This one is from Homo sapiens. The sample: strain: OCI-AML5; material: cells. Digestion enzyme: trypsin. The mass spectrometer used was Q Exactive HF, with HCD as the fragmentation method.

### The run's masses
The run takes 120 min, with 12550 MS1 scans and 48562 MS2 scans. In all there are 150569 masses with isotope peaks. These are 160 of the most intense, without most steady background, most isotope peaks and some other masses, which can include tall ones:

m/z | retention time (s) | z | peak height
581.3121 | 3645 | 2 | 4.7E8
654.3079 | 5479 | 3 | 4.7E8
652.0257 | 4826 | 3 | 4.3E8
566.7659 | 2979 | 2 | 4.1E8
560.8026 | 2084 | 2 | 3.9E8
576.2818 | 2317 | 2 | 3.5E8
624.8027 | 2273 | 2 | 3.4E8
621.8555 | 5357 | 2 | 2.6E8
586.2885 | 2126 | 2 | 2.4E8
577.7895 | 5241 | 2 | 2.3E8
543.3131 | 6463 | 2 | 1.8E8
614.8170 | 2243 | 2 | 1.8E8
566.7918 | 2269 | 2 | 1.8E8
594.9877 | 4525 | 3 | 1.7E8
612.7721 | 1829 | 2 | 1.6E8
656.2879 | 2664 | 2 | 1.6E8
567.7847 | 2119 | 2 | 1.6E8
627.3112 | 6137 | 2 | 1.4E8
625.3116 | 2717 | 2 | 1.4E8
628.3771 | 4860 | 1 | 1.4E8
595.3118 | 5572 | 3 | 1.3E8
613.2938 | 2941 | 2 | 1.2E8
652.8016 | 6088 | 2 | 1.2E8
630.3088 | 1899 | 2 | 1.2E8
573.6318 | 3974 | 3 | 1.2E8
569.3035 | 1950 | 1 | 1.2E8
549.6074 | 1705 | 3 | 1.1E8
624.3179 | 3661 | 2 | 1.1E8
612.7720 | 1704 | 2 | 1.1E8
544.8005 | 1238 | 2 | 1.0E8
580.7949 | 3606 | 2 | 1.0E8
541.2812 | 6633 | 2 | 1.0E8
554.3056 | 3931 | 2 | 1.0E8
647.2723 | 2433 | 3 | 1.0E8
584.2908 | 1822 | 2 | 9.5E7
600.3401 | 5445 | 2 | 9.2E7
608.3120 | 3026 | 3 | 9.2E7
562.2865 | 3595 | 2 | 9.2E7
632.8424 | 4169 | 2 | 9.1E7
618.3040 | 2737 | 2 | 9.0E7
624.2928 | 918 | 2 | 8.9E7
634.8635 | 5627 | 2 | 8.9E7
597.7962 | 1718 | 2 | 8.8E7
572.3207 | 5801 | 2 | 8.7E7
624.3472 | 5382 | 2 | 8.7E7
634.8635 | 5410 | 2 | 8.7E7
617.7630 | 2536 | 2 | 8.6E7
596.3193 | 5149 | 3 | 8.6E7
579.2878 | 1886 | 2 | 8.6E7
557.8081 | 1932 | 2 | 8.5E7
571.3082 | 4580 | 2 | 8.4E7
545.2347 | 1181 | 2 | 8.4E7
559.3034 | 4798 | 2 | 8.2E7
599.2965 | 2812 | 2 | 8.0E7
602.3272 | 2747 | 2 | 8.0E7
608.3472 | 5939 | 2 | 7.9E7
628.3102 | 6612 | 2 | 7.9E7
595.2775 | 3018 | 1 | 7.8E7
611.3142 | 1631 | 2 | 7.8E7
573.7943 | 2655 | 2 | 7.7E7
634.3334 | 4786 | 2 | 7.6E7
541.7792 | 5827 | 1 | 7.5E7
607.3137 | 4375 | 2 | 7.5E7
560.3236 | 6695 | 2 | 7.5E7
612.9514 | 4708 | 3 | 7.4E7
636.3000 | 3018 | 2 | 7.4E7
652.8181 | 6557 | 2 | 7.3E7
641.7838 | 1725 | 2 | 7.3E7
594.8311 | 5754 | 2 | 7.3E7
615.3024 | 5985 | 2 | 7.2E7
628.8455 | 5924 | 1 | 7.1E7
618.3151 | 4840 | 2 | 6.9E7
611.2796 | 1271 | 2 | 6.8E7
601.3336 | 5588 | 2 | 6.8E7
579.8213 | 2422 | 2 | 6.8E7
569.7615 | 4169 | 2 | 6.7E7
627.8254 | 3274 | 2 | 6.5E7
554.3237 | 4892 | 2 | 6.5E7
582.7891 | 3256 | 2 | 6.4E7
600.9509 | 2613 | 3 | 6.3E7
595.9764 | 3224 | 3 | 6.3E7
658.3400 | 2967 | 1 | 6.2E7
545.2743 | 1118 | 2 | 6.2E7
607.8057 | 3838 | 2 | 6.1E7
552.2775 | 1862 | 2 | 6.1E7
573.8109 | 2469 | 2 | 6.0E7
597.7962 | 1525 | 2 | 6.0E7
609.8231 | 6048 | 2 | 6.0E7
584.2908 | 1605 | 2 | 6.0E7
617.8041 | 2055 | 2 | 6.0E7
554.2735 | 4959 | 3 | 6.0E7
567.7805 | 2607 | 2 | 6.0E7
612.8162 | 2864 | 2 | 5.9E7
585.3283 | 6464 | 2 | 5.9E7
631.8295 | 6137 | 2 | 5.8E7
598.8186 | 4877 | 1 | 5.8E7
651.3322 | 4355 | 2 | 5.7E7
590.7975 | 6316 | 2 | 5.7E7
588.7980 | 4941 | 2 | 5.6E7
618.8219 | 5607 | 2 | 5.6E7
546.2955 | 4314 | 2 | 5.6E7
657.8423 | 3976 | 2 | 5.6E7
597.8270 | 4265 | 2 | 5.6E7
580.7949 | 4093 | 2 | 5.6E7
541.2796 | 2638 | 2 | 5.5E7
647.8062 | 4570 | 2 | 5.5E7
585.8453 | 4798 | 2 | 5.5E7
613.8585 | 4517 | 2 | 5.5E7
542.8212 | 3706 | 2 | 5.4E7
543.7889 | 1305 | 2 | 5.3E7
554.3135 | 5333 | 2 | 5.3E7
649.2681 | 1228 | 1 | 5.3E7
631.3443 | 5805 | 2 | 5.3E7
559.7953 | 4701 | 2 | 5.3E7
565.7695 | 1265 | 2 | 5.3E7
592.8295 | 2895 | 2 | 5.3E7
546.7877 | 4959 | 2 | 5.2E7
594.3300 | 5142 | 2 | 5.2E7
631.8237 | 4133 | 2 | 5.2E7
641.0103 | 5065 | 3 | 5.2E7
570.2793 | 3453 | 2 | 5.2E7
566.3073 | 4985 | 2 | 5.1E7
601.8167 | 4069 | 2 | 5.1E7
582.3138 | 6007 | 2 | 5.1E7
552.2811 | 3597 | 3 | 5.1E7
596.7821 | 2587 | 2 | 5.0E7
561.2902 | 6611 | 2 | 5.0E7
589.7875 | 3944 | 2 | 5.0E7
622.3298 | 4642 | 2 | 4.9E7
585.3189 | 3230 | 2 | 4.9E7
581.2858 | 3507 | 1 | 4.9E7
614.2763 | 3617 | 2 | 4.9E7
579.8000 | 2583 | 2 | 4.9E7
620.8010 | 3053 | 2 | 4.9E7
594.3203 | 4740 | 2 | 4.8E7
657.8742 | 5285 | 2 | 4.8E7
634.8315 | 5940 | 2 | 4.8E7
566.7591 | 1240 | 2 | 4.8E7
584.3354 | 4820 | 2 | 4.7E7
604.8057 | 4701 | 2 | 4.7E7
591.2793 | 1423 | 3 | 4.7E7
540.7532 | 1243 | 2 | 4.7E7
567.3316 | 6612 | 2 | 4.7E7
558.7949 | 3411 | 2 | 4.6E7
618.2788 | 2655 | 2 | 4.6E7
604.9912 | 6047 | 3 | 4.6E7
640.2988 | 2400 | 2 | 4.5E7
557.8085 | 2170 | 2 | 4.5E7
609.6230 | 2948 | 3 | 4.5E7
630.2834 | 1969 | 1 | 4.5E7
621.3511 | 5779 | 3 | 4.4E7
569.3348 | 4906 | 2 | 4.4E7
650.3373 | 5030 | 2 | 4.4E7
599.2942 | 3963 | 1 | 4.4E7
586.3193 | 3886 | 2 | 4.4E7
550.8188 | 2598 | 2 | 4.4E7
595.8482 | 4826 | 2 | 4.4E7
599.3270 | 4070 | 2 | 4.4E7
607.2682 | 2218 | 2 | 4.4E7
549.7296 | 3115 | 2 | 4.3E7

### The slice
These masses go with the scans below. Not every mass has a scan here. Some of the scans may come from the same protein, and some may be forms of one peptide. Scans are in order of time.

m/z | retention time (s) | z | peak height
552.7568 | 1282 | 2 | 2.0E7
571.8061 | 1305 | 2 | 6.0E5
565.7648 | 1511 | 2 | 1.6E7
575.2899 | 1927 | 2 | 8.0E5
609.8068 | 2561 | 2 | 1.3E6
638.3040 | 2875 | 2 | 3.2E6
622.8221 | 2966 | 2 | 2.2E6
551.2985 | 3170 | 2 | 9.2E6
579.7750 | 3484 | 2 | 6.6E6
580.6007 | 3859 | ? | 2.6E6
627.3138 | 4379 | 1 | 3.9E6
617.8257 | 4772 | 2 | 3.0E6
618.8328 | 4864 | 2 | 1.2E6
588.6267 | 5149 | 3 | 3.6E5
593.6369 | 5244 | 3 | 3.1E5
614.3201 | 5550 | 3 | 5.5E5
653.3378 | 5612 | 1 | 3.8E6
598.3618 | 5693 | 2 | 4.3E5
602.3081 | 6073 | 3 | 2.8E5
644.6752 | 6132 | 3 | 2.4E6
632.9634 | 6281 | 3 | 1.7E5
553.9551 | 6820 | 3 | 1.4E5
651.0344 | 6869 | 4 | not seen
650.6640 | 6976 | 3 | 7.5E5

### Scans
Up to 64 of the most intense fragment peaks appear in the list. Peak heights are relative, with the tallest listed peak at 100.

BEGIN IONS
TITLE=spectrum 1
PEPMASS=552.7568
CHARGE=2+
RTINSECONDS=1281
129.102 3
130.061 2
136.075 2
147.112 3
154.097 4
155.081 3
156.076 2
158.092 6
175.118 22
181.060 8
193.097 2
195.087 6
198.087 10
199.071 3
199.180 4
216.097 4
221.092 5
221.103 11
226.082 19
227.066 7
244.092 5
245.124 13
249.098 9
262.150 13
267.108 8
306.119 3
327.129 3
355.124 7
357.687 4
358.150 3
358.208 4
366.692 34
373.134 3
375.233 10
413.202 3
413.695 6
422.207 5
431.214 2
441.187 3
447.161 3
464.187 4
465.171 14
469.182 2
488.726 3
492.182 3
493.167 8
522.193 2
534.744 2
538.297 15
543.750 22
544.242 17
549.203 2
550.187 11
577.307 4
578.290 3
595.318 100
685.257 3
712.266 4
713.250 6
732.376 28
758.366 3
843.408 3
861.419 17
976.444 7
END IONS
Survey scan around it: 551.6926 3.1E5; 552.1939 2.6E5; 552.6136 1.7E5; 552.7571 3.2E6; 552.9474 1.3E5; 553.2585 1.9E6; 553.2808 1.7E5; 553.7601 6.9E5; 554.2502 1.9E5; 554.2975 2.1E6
Peak identities:
175.118  y1
262.150  y2
375.233  y3
538.297  y4
595.318  y5
732.376  y6
366.692  y6^2
861.419  y7
431.214  y7^2
976.444  y8
488.726  y8^2
244.092  b2
373.134  b3
158.092  y1-NH3
245.124  y2-NH3
358.208  y3-NH3
577.307  y5-H2O
578.290  y5-NH3
357.687  y6-H2O^2
843.408  y7-H2O
422.207  y7-H2O^2
226.082  b2-H2O
227.066  b2-NH3
355.124  b3-H2O
492.182  b4-H2O
493.167  b4-NH3
549.203  b5-H2O
550.187  b5-NH3
712.266  b6-H2O
713.250  b6-NH3
216.097  a2
543.750  p-H2O^2
544.242  p-NH3^2
193.097  internal GY-CO
195.087  internal HG
221.092  internal GY
249.098  internal EH-H2O
267.108  internal EH
358.150  internal HGY
136.075  imm(Y)
Best match: QDEHGYISR [99%]
From: Heat shock protein beta-1 (HSPB1, P04792)

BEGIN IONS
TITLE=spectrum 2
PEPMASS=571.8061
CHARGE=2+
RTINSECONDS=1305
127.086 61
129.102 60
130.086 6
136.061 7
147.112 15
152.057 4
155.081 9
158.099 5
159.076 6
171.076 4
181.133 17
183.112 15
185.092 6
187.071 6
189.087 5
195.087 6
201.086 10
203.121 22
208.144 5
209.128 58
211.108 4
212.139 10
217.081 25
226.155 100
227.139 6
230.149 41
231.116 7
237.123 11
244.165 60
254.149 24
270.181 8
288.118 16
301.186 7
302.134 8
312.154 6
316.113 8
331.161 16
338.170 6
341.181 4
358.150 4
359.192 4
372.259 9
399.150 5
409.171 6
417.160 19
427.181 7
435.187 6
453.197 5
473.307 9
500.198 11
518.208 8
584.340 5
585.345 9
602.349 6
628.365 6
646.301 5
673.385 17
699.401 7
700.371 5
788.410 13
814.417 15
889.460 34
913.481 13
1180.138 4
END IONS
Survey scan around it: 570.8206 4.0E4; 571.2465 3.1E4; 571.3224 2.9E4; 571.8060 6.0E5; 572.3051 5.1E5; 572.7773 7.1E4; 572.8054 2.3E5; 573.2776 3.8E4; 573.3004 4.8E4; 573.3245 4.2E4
Peak identities:
147.112  y1
244.165  y2
372.259  y3
473.307  y4
602.349  y5
673.385  y6
788.410  y7
889.460  y8
155.081  b1
254.149  b2
129.102  y1-H2O
130.086  y1-NH3
227.139  y2-NH3
584.340  y5-H2O
237.123  b2-NH3
338.170  b3-NH3
453.197  b4-NH3
127.086  a1
226.155  a2
159.076  internal DA-CO
187.071  internal DA
189.087  internal TD-CO
201.086  internal AE
212.139  internal TK-H2O
217.081  internal TD
230.149  internal TK
288.118  internal TDA
302.134  internal AET
316.113  internal DAE
341.181  internal ETK-H2O
359.192  internal ETK
417.160  internal TDAE
Best match: (+26)-QVTDAETKPK [85%] or another sequence or form [15%]
From: Mitotic checkpoint protein BUB3 (BUB3, O43684)

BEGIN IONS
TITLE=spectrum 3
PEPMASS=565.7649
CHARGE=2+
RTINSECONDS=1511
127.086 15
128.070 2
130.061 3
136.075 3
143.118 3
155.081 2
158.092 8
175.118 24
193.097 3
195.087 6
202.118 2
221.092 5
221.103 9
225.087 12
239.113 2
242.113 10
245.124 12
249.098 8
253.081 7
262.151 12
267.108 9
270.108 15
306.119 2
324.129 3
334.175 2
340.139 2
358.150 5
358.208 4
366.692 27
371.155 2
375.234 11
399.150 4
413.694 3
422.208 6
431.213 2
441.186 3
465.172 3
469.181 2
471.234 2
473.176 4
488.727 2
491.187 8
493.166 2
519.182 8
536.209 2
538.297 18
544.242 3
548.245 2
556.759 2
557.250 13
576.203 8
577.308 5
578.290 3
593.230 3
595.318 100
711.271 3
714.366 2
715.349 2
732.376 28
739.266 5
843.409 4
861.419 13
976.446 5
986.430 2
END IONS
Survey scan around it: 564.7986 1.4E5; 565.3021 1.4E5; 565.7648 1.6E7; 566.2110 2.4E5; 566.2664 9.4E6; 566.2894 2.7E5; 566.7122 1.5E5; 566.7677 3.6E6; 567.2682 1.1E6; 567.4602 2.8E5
Against scan 1, this peptide measures about 26.02 Da heavier. Recurring here: that scan's y4, y5, y6, y6^2, y7, y7^2, y8 and y8^2. Shifted by that mass: that scan's b2 to 270.108, b3 to 399.150.
Peak identities:
175.118  y1
262.151  y2
375.234  y3
538.297  y4
595.318  y5
732.376  y6
366.692  y6^2
861.419  y7
431.213  y7^2
976.446  y8
488.727  y8^2
155.081  b1
270.108  b2
399.150  b3
536.209  b4
593.230  b5
158.092  y1-NH3
245.124  y2-NH3
358.208  y3-NH3
577.308  y5-H2O
578.290  y5-NH3
714.366  y6-H2O
715.349  y6-NH3
843.409  y7-H2O
422.208  y7-H2O^2
253.081  b2-NH3
519.182  b4-NH3
576.203  b5-NH3
739.266  b6-NH3
127.086  a1
242.113  a2
371.155  a3
556.759  p-H2O^2
557.250  p-NH3^2
193.097  internal GY-CO
195.087  internal HG
221.092  internal GY
239.113  internal EH-CO
249.098  internal EH-H2O
267.108  internal EH
306.119  internal EHG-H2O
324.129  internal EHG
334.175  internal GYI
358.150  internal HGY
471.234  internal HGYI
136.075  imm(Y)
Best match: (+26)-QDEHGYISR [90%]
From: Heat shock protein beta-1 (HSPB1, P04792)

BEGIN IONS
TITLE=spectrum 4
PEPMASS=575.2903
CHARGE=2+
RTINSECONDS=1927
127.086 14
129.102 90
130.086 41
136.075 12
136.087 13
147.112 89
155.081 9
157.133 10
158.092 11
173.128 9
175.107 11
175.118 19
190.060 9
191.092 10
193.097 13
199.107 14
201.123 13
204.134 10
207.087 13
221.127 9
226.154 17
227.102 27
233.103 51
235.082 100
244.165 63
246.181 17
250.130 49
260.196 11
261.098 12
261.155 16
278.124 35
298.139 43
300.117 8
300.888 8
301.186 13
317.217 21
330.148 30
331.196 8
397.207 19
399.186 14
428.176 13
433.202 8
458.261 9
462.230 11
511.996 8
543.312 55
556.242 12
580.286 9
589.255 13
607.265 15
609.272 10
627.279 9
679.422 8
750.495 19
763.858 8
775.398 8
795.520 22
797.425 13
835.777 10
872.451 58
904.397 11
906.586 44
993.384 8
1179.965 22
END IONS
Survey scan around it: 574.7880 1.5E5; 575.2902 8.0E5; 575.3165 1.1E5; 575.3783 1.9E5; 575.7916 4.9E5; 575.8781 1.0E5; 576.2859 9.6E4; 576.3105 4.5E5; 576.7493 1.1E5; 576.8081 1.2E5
Peak identities:
147.112  y1
246.181  y2
317.217  y3
543.312  y5
775.398  y7
872.451  y8
278.124  b2
607.265  b5
904.397  b8
129.102  y1-H2O
130.086  y1-NH3
261.098  b2-NH3
589.255  b5-H2O
250.130  a2
298.139  internal PEA
330.148  internal PMT
397.207  internal PEAV
399.186  internal TPEA
556.242  internal PMTPE
627.279  internal PMTPEA
Best match: (+26)-NHPMTPEAVK [85%] or another sequence or form [15%]
From: Peroxisomal multifunctional enzyme type 2 (HSD17B4, P51659)

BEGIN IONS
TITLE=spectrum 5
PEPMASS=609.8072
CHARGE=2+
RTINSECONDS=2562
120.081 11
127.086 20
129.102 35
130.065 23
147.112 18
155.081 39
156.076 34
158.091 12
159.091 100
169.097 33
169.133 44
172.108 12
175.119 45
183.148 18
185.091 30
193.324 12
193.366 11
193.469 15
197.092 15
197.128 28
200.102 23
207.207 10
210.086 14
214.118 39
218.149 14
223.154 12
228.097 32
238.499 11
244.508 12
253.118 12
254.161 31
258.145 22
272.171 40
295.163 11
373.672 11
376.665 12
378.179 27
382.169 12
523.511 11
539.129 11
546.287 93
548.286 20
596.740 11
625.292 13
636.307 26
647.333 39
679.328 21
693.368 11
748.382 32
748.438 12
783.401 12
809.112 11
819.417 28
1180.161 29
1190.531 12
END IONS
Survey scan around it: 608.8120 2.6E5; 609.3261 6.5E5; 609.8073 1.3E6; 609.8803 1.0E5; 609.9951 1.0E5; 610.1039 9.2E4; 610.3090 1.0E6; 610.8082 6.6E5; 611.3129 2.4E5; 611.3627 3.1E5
Peak identities:
147.112  y1
546.287  y5
647.333  y6
748.382  y7
819.417  y8
214.118  b2
129.102  y1-H2O
258.145  y2-NH3
197.092  b2-NH3
159.091  imm(W)
Best match: VNWATTPSSQK [99%]
From: Nucleolysin TIAR (TIAL1, Q01085) (or a close relative)

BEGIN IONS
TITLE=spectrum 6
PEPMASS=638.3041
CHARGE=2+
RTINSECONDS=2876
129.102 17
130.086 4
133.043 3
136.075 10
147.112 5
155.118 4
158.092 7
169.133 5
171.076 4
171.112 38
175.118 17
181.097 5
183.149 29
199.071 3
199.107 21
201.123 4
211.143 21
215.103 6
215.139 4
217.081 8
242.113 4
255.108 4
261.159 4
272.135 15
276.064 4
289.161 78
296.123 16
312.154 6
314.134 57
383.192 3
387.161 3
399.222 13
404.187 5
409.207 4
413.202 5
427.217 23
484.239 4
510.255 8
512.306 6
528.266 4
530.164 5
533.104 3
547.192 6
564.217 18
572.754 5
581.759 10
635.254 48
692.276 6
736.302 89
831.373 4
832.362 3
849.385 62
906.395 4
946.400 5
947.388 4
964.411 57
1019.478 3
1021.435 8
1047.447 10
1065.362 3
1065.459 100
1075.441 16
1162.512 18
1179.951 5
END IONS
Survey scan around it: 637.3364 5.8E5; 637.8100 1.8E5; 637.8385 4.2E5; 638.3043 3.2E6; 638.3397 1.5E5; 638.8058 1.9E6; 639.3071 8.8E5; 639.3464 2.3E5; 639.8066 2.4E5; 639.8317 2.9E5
Peak identities:
175.118  y1
289.161  y2
404.187  y3
564.217  y4
635.254  y5
736.302  y6
849.385  y7
964.411  y8
1065.459  y9
1162.512  y10
581.759  y10^2
211.143  b2
427.217  b4
158.092  y1-NH3
272.135  y2-NH3
387.161  y3-NH3
547.192  y4-NH3
831.373  y7-H2O
832.362  y7-NH3
946.400  y8-H2O
947.388  y8-NH3
1047.447  y9-H2O
572.754  y10-H2O^2
409.207  b4-H2O
183.149  a2
399.222  a4
171.112  internal PT-CO
181.097  internal PT-H2O
199.071  internal TD-H2O
199.107  internal PT
215.139  internal LT
217.081  internal TD
276.064  internal C(cam)D
296.123  internal PTD-H2O
314.134  internal PTD
528.266  internal PTDLT
133.043  imm(C(cam))
Best match: LPTDLTAC(cam)DNR [99%]
From: NudC domain-containing protein 1 (NUDCD1, Q96RS6)

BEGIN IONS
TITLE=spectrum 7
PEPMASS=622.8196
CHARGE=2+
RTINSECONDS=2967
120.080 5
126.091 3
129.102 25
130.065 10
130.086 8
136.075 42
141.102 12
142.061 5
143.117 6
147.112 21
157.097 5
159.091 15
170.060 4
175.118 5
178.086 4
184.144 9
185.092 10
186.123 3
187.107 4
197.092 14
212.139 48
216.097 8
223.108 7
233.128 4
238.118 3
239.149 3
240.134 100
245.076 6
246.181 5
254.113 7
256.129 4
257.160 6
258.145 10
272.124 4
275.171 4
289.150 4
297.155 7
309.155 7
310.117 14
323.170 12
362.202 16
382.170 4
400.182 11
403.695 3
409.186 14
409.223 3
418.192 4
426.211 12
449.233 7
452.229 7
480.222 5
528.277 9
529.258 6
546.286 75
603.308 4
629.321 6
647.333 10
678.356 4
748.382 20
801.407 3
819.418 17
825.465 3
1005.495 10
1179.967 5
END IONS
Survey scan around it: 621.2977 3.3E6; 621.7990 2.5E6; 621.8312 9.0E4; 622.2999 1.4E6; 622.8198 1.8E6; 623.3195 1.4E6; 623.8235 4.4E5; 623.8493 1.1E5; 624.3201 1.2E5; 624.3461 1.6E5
Compared with scan 5, the neutral mass is about 26.02 Da heavier. Recurring here: scan 5's y1, y5, y6, y7 and y8.
Peak identities:
147.112  y1
275.171  y2
362.202  y3
449.233  y4
546.286  y5
647.333  y6
748.382  y7
819.418  y8
1005.495  y9
126.091  b1
240.134  b2
426.211  b3
129.102  y1-H2O
130.086  y1-NH3
257.160  y2-H2O
258.145  y2-NH3
528.277  y5-H2O
529.258  y5-NH3
629.321  y6-H2O
801.407  y8-H2O
223.108  b2-NH3
409.186  b3-NH3
480.222  b4-NH3
212.139  a2
157.097  internal PS-CO
185.092  internal PS
216.097  internal SQ
254.113  internal PSS-H2O
272.124  internal PSS
400.182  internal PSSQ
159.091  imm(W)
Best match: (+26)-VNWATTPSSQK [80%] or another sequence or form [20%]
From: Nucleolysin TIAR (TIAL1, Q01085) (or a close relative), if the peptide is right

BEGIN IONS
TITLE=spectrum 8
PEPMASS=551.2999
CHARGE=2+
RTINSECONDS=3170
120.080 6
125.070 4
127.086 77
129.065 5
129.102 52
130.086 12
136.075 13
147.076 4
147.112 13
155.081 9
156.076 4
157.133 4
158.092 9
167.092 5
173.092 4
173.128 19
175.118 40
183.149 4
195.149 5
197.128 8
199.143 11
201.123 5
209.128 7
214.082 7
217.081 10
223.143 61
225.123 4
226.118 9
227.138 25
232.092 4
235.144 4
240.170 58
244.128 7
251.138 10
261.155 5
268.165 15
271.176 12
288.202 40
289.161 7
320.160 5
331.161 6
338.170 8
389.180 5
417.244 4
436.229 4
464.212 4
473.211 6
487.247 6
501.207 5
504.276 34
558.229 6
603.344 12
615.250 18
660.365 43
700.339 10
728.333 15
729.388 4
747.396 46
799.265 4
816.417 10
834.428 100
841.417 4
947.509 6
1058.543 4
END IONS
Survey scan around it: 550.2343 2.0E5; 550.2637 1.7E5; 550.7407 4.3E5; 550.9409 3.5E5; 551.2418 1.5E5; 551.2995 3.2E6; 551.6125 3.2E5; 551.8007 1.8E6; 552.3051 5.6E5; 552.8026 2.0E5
Peak identities:
175.118  y1
288.202  y2
417.244  y3
504.276  y4
603.344  y5
660.365  y6
747.396  y7
834.428  y8
947.509  y9
155.081  b1
268.165  b2
158.092  y1-NH3
271.176  y2-NH3
487.247  y4-NH3
729.388  y7-H2O
816.417  y8-H2O
251.138  b2-NH3
338.170  b3-NH3
127.086  a1
240.170  a2
173.128  internal LS-CO
201.123  internal LS
214.082  internal SSG-H2O
217.081  internal SE
226.118  internal SGV-H2O
232.092  internal SSG
244.128  internal SGV
331.161  internal SSGV
Best match: (+26)-QLSSGVSEIR [85%] or another sequence or form [15%]
From: Heat shock protein beta-1 (HSPB1, P04792)

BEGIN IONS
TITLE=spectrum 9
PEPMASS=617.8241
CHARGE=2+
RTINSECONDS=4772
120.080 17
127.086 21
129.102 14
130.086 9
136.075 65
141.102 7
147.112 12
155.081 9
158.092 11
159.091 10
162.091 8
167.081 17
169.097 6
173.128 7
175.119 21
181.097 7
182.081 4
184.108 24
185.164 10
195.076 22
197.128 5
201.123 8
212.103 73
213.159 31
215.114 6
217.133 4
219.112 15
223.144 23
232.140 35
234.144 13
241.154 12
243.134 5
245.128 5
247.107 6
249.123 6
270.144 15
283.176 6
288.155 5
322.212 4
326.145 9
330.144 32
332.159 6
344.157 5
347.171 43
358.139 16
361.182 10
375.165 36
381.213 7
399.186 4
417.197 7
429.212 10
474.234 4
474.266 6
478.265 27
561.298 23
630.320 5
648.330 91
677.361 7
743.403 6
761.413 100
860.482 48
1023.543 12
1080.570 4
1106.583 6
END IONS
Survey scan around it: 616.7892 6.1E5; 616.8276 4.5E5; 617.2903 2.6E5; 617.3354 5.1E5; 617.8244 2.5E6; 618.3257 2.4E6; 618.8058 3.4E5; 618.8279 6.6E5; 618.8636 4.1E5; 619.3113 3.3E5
Peak identities:
175.119  y1
232.140  y2
361.182  y3
474.266  y4
561.298  y5
648.330  y6
761.413  y7
381.213  y7^2
860.482  y8
1023.543  y9
1080.570  y10
155.081  b1
212.103  b2
375.165  b3
474.234  b4
158.092  y1-NH3
215.114  y2-NH3
344.157  y3-NH3
630.320  y6-H2O
743.403  y7-H2O
195.076  b2-NH3
358.139  b3-NH3
127.086  a1
184.108  a2
347.171  a3
173.128  internal LS-CO
185.164  internal VL-CO
201.123  internal LS
213.159  internal VL
243.134  internal IE
270.144  internal LSS-H2O
288.155  internal LSS
417.197  internal SSIE
136.075  imm(Y)
Best match: (+26)-QGYVLSSIEGR [90%]
From: Mitotic checkpoint protein BUB3 (BUB3, O43684)

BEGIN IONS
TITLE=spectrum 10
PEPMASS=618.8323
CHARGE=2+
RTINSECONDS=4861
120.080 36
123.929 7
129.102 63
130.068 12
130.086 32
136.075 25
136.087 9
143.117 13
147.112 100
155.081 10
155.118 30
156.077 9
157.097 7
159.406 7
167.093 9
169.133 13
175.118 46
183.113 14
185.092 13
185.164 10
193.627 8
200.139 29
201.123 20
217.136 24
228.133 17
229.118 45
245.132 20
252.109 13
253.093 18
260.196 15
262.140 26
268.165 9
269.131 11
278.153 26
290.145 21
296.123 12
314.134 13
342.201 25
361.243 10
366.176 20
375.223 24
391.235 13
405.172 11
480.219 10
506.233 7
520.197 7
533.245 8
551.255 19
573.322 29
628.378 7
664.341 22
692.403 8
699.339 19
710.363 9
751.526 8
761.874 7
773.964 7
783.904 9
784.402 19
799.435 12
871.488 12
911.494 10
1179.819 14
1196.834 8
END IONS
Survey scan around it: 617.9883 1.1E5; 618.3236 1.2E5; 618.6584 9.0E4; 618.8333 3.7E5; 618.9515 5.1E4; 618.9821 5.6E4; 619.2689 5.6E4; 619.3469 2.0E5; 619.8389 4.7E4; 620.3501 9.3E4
Peak identities: none made
Best match: no peptide assigned

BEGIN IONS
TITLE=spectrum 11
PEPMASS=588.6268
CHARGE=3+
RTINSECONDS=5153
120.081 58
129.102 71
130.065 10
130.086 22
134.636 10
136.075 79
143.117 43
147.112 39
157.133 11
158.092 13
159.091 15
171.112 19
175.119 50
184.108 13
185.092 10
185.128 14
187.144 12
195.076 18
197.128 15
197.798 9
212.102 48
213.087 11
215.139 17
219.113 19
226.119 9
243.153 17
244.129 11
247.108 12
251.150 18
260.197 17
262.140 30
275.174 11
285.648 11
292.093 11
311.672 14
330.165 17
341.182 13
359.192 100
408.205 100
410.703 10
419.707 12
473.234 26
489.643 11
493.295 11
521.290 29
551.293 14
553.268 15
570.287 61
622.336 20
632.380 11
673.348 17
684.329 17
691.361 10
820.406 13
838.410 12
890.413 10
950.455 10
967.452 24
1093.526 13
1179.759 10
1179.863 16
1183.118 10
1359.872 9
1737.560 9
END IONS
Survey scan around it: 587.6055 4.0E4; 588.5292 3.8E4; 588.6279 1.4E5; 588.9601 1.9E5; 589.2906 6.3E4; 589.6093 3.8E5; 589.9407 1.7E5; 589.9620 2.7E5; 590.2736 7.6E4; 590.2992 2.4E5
Peak identities:
147.112  y1
262.140  y2
359.192  y3
473.234  y4
570.287  y5
285.648  y5^2
684.329  y6
408.205  b3
521.290  b4
622.336  b5
311.672  b5^2
838.410  b7
419.707  b7^2
967.452  b8
129.102  y1-H2O
130.086  y1-NH3
244.129  y2-H2O
341.182  y3-H2O
691.361  b6-H2O
820.406  b7-H2O
410.703  b7-H2O^2
243.153  a2
493.295  a4
184.108  internal NP-CO
185.092  internal PD-CO
187.144  internal LT-CO
197.128  internal LT-H2O
212.102  internal NP
213.087  internal PD
215.139  internal LT
251.150  internal HL
Best match: (+26)-LMHLTSEELNPNPDK [85%] or another sequence or form [15%]
From: NudC domain-containing protein 1 (NUDCD1, Q96RS6)

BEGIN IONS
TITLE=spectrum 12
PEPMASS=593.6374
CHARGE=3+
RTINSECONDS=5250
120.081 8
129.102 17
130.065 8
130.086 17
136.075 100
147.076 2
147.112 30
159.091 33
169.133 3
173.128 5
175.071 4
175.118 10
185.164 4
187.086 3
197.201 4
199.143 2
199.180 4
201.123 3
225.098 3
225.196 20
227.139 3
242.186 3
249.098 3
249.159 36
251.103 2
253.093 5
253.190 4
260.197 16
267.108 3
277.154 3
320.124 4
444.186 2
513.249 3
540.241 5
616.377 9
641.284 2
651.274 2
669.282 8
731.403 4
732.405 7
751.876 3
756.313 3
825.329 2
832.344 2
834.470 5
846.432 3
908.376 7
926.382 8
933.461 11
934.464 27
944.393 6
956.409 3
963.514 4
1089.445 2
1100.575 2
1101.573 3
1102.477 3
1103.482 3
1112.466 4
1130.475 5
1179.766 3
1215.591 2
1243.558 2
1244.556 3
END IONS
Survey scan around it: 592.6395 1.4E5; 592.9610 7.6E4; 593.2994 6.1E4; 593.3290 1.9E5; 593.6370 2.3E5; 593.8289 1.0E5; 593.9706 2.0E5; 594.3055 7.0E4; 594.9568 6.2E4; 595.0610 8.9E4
Peak identities:
147.112  y1
260.197  y2
834.470  y7
963.514  y8
1100.575  y9
1215.591  y10
751.876  y13^2
277.154  b2
129.102  y1-H2O
130.086  y1-NH3
242.186  y2-H2O
249.159  a2
147.076  internal SS-CO
173.128  internal SI-CO
175.071  internal SS
201.123  internal SI
225.098  internal DH-CO
249.098  internal HE-H2O
251.103  internal YS
253.093  internal DH
267.108  internal HE
136.075  imm(Y)
159.091  imm(W)
1101.573  y9 M+1
Best match: LYSSIDHESSTWIIK [99%]
From: NudC domain-containing protein 1 (NUDCD1, Q96RS6)

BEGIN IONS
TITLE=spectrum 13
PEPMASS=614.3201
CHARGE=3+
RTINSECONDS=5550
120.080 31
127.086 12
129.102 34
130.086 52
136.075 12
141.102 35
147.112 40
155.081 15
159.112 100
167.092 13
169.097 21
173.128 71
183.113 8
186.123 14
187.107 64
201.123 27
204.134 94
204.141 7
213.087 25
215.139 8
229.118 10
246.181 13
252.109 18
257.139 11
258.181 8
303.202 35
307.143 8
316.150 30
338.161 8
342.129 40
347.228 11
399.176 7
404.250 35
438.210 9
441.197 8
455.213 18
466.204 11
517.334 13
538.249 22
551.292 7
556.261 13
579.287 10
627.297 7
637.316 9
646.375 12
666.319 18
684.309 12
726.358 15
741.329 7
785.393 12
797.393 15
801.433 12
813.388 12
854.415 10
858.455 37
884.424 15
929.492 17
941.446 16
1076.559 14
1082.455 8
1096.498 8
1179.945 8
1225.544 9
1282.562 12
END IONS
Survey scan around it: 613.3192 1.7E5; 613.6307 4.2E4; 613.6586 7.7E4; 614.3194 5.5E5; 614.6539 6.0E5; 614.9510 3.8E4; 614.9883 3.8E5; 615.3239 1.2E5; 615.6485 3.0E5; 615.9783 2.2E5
Peak identities:
147.112  y1
246.181  y2
347.228  y3
646.375  y5
858.455  y7
929.492  y8
1076.559  y9
187.107  b2
129.102  y1-H2O
130.086  y1-NH3
169.097  b2-H2O
159.112  a2
316.150  internal SLD
399.176  internal NHF
466.204  internal DVNH
120.080  imm(F)
Best match: VSLDVNHFAPDE(cam)LTVK [20%] or VSLDVNHFAPDELTVK(cam) [10%] or another sequence or form [70%]
From: Heat shock protein beta-1 (HSPB1, P04792), if the peptide is right

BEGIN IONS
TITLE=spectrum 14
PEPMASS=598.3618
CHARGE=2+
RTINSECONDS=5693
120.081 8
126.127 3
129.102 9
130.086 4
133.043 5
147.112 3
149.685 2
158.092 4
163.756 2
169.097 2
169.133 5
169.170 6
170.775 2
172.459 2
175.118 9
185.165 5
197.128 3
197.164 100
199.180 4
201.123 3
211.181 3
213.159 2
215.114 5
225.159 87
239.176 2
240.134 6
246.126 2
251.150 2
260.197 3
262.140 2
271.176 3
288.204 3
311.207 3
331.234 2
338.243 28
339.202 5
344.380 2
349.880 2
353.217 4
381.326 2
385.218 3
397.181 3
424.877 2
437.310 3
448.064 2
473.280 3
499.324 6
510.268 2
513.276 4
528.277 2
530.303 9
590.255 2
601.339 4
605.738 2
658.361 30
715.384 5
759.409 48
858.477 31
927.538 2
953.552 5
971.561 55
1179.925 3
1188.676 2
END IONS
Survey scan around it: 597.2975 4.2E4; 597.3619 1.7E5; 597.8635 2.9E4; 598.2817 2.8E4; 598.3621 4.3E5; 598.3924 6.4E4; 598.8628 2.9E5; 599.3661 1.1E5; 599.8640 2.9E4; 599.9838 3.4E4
Peak identities:
175.118  y1
473.280  y5
530.303  y6
601.339  y7
658.361  y8
759.409  y9
858.477  y10
971.561  y11
225.159  b2
338.243  b3
437.310  b4
158.092  y1-NH3
215.114  y2-NH3
385.218  y4-NH3
513.276  y6-NH3
953.552  y11-H2O
197.164  a2
185.165  internal VL-CO
201.123  internal VT
213.159  internal VL
Best match: (+26)-VVLVTGAGAGLGR [80%] or another sequence or form [20%]
From: Peroxisomal multifunctional enzyme type 2 (HSD17B4, P51659), if the peptide is right

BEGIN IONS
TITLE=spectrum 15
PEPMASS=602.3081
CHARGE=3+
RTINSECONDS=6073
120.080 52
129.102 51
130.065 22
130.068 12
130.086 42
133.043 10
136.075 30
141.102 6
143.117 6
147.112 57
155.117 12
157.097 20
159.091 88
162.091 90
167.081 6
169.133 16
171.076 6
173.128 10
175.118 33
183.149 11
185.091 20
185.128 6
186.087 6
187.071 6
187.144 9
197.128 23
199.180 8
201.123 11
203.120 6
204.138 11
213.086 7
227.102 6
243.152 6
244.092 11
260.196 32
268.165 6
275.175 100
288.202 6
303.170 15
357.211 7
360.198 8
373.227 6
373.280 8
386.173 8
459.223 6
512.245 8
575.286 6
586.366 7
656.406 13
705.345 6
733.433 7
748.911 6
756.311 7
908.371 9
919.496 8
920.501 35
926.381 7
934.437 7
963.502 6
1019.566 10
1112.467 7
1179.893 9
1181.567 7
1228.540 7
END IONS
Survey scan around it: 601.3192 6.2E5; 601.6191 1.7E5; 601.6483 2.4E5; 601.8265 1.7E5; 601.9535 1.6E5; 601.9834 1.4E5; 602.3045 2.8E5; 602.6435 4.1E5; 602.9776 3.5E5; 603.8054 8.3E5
Peak identities:
147.112  y1
260.196  y2
373.280  y3
187.144  y3^2
303.170  b2
705.345  b6
129.102  y1-H2O
130.086  y1-NH3
459.223  b4-H2O
1228.540  b11-H2O
275.175  a2
136.075  imm(Y)
159.091  imm(W)
Best match: (+26)-LYSSIDHESSTWIIK [40%] or another sequence or form [60%]
From: NudC domain-containing protein 1 (NUDCD1, Q96RS6), if the peptide is right

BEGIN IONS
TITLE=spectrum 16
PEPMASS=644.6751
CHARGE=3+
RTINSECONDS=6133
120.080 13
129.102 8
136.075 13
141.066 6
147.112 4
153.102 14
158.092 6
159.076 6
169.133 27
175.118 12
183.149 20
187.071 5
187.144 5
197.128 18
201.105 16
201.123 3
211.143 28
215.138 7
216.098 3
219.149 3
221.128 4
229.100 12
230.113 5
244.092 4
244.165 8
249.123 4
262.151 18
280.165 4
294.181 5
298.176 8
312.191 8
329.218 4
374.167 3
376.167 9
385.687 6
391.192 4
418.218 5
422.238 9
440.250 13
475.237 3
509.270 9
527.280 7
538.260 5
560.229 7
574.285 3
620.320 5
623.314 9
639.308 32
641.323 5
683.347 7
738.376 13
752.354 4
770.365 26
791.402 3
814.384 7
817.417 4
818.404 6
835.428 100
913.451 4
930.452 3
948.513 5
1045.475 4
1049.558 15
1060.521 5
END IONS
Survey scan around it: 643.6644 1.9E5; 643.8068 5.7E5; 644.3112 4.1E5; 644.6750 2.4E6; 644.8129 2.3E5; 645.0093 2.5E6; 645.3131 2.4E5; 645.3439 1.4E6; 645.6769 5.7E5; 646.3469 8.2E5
Peak identities:
175.118  y1
262.151  y2
391.192  y3
538.260  y4
639.308  y5
738.376  y6
835.428  y7
418.218  y7^2
948.513  y8
1049.558  y9
211.143  b2
312.191  b3
440.250  b4
527.280  b5
641.323  b6
770.365  b7
158.092  y1-NH3
374.167  y3-NH3
817.417  y7-H2O
818.404  y7-NH3
294.181  b3-H2O
422.238  b4-H2O
509.270  b5-H2O
623.314  b6-H2O
752.354  b7-H2O
183.149  a2
169.133  internal PV-CO
187.144  internal IT-CO
197.128  internal PV
201.123  internal VT
215.138  internal IT
216.098  internal QS
221.128  internal TF-CO
230.113  internal TQ
244.092  internal NE
249.123  internal TF
280.165  internal PVT-H2O
298.176  internal PVT
574.285  internal PVTFE
120.080  imm(F)
Best match: (+26)-LATQSNEITIPVTFESR [90%]
From: Heat shock protein beta-1 (HSPB1, P04792)

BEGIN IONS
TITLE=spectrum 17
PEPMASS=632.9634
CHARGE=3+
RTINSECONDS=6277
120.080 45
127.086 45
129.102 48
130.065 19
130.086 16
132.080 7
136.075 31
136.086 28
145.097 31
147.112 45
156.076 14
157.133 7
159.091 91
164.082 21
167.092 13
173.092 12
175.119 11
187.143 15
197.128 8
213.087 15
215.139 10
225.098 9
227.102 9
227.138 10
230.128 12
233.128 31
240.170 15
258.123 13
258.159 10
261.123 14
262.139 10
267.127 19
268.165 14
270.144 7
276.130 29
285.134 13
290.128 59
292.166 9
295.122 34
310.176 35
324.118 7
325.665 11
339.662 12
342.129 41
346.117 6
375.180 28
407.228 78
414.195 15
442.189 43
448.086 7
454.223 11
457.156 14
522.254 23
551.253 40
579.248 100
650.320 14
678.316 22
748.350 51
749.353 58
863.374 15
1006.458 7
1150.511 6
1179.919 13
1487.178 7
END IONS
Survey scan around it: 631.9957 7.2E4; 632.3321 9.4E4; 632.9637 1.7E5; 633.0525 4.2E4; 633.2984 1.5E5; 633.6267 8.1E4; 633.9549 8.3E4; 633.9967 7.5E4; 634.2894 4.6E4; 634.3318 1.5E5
Peak identities:
147.112  y1
310.176  y2
407.228  y3
522.254  y4
748.350  y6
863.374  y7
164.082  b1
295.122  b2
442.189  b3
579.248  b4
290.128  b4^2
678.316  b5
339.662  b5^2
749.353  b6
375.180  b6^2
129.102  y1-H2O
130.086  y1-NH3
292.166  y2-H2O
136.086  a1
267.127  a2
414.195  a3
551.253  a4
650.320  a5
213.087  internal DP
227.102  internal PE
230.128  internal AW-CO
233.128  internal PY-CO
258.123  internal AW
261.123  internal PY
285.134  internal FH
324.118  internal DPE-H2O
342.129  internal DPE
457.156  internal DPED
120.080  imm(F)
136.075  imm(Y)
159.091  imm(W)
Best match: (+26)-HMFHVAWVDPEDPYK [90%]
From: Acetyl-CoA carboxylase 1 (ACACA, Q13085)

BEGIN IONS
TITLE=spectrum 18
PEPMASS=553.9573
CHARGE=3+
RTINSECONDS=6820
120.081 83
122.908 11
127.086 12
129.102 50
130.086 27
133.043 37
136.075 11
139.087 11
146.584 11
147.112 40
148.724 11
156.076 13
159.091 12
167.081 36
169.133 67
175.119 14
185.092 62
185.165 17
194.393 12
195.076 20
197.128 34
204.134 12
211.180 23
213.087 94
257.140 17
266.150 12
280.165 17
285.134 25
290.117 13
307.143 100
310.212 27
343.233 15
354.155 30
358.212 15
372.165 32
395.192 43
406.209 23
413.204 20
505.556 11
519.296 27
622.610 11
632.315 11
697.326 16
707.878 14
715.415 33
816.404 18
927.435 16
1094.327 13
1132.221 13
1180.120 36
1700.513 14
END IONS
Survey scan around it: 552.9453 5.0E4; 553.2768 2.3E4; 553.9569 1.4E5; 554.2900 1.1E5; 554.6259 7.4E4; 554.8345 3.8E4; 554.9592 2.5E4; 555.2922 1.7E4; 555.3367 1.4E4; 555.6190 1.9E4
Peak identities:
147.112  y1
307.143  y2
406.209  y3
519.296  y4
715.415  y6
358.212  y6^2
213.087  b2
413.204  b4
697.326  b6
129.102  y1-H2O
130.086  y1-NH3
290.117  y2-NH3
195.076  b2-H2O
395.192  b4-H2O
927.435  b8-H2O
185.092  a2
169.133  internal PV-CO
197.128  internal PV
257.140  internal FH-CO
285.134  internal FH
310.212  internal PVL
354.155  internal SFH-H2O
372.165  internal SFH
120.081  imm(F)
133.043  imm(C(cam))
Best match: (+26)-EGISFHFTPVLVC(cam)K [90%]
From: ADP-dependent glucokinase (ADPGK, Q9BRR6)

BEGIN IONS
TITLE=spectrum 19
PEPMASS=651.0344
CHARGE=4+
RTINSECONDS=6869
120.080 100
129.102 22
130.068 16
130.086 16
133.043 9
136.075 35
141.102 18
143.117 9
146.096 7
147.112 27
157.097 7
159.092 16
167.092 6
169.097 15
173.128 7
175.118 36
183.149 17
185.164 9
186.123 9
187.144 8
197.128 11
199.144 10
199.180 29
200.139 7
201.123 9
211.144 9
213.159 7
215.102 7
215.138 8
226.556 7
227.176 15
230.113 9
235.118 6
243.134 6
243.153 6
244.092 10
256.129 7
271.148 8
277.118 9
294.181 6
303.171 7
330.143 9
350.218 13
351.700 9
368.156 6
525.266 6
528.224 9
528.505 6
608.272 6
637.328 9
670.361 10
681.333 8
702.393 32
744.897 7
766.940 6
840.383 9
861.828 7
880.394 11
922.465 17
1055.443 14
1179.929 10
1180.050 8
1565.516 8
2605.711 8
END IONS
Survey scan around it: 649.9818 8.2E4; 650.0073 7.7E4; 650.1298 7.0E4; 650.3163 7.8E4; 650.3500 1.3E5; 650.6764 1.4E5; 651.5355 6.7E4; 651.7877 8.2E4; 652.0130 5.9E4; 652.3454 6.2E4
Peak identities: none made
Best match: no confident match

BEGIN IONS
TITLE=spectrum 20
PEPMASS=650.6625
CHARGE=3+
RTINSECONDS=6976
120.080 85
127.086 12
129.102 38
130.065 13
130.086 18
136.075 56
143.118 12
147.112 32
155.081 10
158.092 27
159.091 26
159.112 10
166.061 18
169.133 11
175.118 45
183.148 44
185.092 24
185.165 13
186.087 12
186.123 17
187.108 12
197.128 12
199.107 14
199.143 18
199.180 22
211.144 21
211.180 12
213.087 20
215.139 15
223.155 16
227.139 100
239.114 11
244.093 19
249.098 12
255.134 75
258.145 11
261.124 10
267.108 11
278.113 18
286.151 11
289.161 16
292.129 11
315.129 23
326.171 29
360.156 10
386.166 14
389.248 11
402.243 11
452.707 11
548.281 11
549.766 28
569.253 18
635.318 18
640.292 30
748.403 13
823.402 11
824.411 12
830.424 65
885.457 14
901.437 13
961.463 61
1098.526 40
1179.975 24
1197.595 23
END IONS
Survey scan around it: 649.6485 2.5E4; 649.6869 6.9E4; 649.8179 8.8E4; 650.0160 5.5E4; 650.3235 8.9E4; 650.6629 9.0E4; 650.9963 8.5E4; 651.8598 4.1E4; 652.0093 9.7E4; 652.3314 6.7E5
Peak identities:
175.118  y1
289.161  y3
402.243  y4
830.424  y8
961.463  y9
1098.526  y10
549.766  y10^2
1197.595  y11
255.134  b2
326.171  b3
569.253  b5
640.292  b6
158.092  y1-NH3
286.151  y5-NH3^2
227.139  a2
186.087  internal NA
244.093  internal EN
315.129  internal AEN
386.166  internal AENA
159.091  imm(W)
Best match: (+26)-LDAENAIVHMGGQWLGGR [90%]
From: Nucleolysin TIAR (TIAL1, Q01085)

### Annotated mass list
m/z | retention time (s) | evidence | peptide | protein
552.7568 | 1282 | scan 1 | QDEHGYISR | HSPB1
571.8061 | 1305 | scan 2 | (+26)-QVTDAETKPK | BUB3
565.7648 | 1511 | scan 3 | (+26)-QDEHGYISR | HSPB1
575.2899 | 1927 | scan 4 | (+26)-NHPMTPEAVK | HSD17B4
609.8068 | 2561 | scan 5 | VNWATTPSSQK | TIAL1 (or a close relative)
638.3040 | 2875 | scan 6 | LPTDLTAC(cam)DNR | NUDCD1
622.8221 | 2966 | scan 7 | (+26)-VNWATTPSSQK (uncertain) | TIAL1 (or a close relative), if the peptide is right
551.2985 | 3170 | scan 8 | (+26)-QLSSGVSEIR | HSPB1
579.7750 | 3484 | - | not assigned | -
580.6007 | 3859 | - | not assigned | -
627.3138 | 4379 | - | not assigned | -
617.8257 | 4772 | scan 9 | (+26)-QGYVLSSIEGR | BUB3
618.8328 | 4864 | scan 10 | not assigned | -
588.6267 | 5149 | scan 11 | (+26)-LMHLTSEELNPNPDK | NUDCD1
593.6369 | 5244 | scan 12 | LYSSIDHESSTWIIK | NUDCD1
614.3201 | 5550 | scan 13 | VSLDVNHFAPDE(cam)LTVK (only a guess) | HSPB1, if the peptide is right
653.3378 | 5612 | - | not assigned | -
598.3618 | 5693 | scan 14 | (+26)-VVLVTGAGAGLGR (uncertain) | HSD17B4, if the peptide is right
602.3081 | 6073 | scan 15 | (+26)-LYSSIDHESSTWIIK (only a guess) | NUDCD1, if the peptide is right
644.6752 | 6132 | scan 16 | (+26)-LATQSNEITIPVTFESR | HSPB1
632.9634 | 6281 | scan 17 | (+26)-HMFHVAWVDPEDPYK | ACACA
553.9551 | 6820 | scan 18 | (+26)-EGISFHFTPVLVC(cam)K | ADPGK
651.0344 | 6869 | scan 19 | not assigned | -
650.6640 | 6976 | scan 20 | (+26)-LDAENAIVHMGGQWLGGR | TIAL1

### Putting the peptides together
- Scans 1, 3, 8 and 16: 3 peptides of Heat shock protein beta-1 (HSPB1, P04792). These scans cover residues 80-89, 128-136 and 172-188 of its 205 residues. Scan 13 may belong here too.
- Scans 2 and 9: 2 peptides of Mitotic checkpoint protein BUB3 (BUB3, O43684). These scans cover residues 192-202 and 315-324 of its 328 residues.
- Scans 5 and 20: 2 peptides of Nucleolysin TIAR (TIAL1, Q01085). These scans cover residues 80-90 and 149-166 of its 375 residues. 1 of the peptides could also come from a close relative. Scan 7 may belong here too.
- Scans 6, 11 and 12: 3 peptides of NudC domain-containing protein 1 (NUDCD1, Q96RS6). These scans cover residues 104-114, 325-339 and 383-397 of its 583 residues. Scan 15 may belong here too.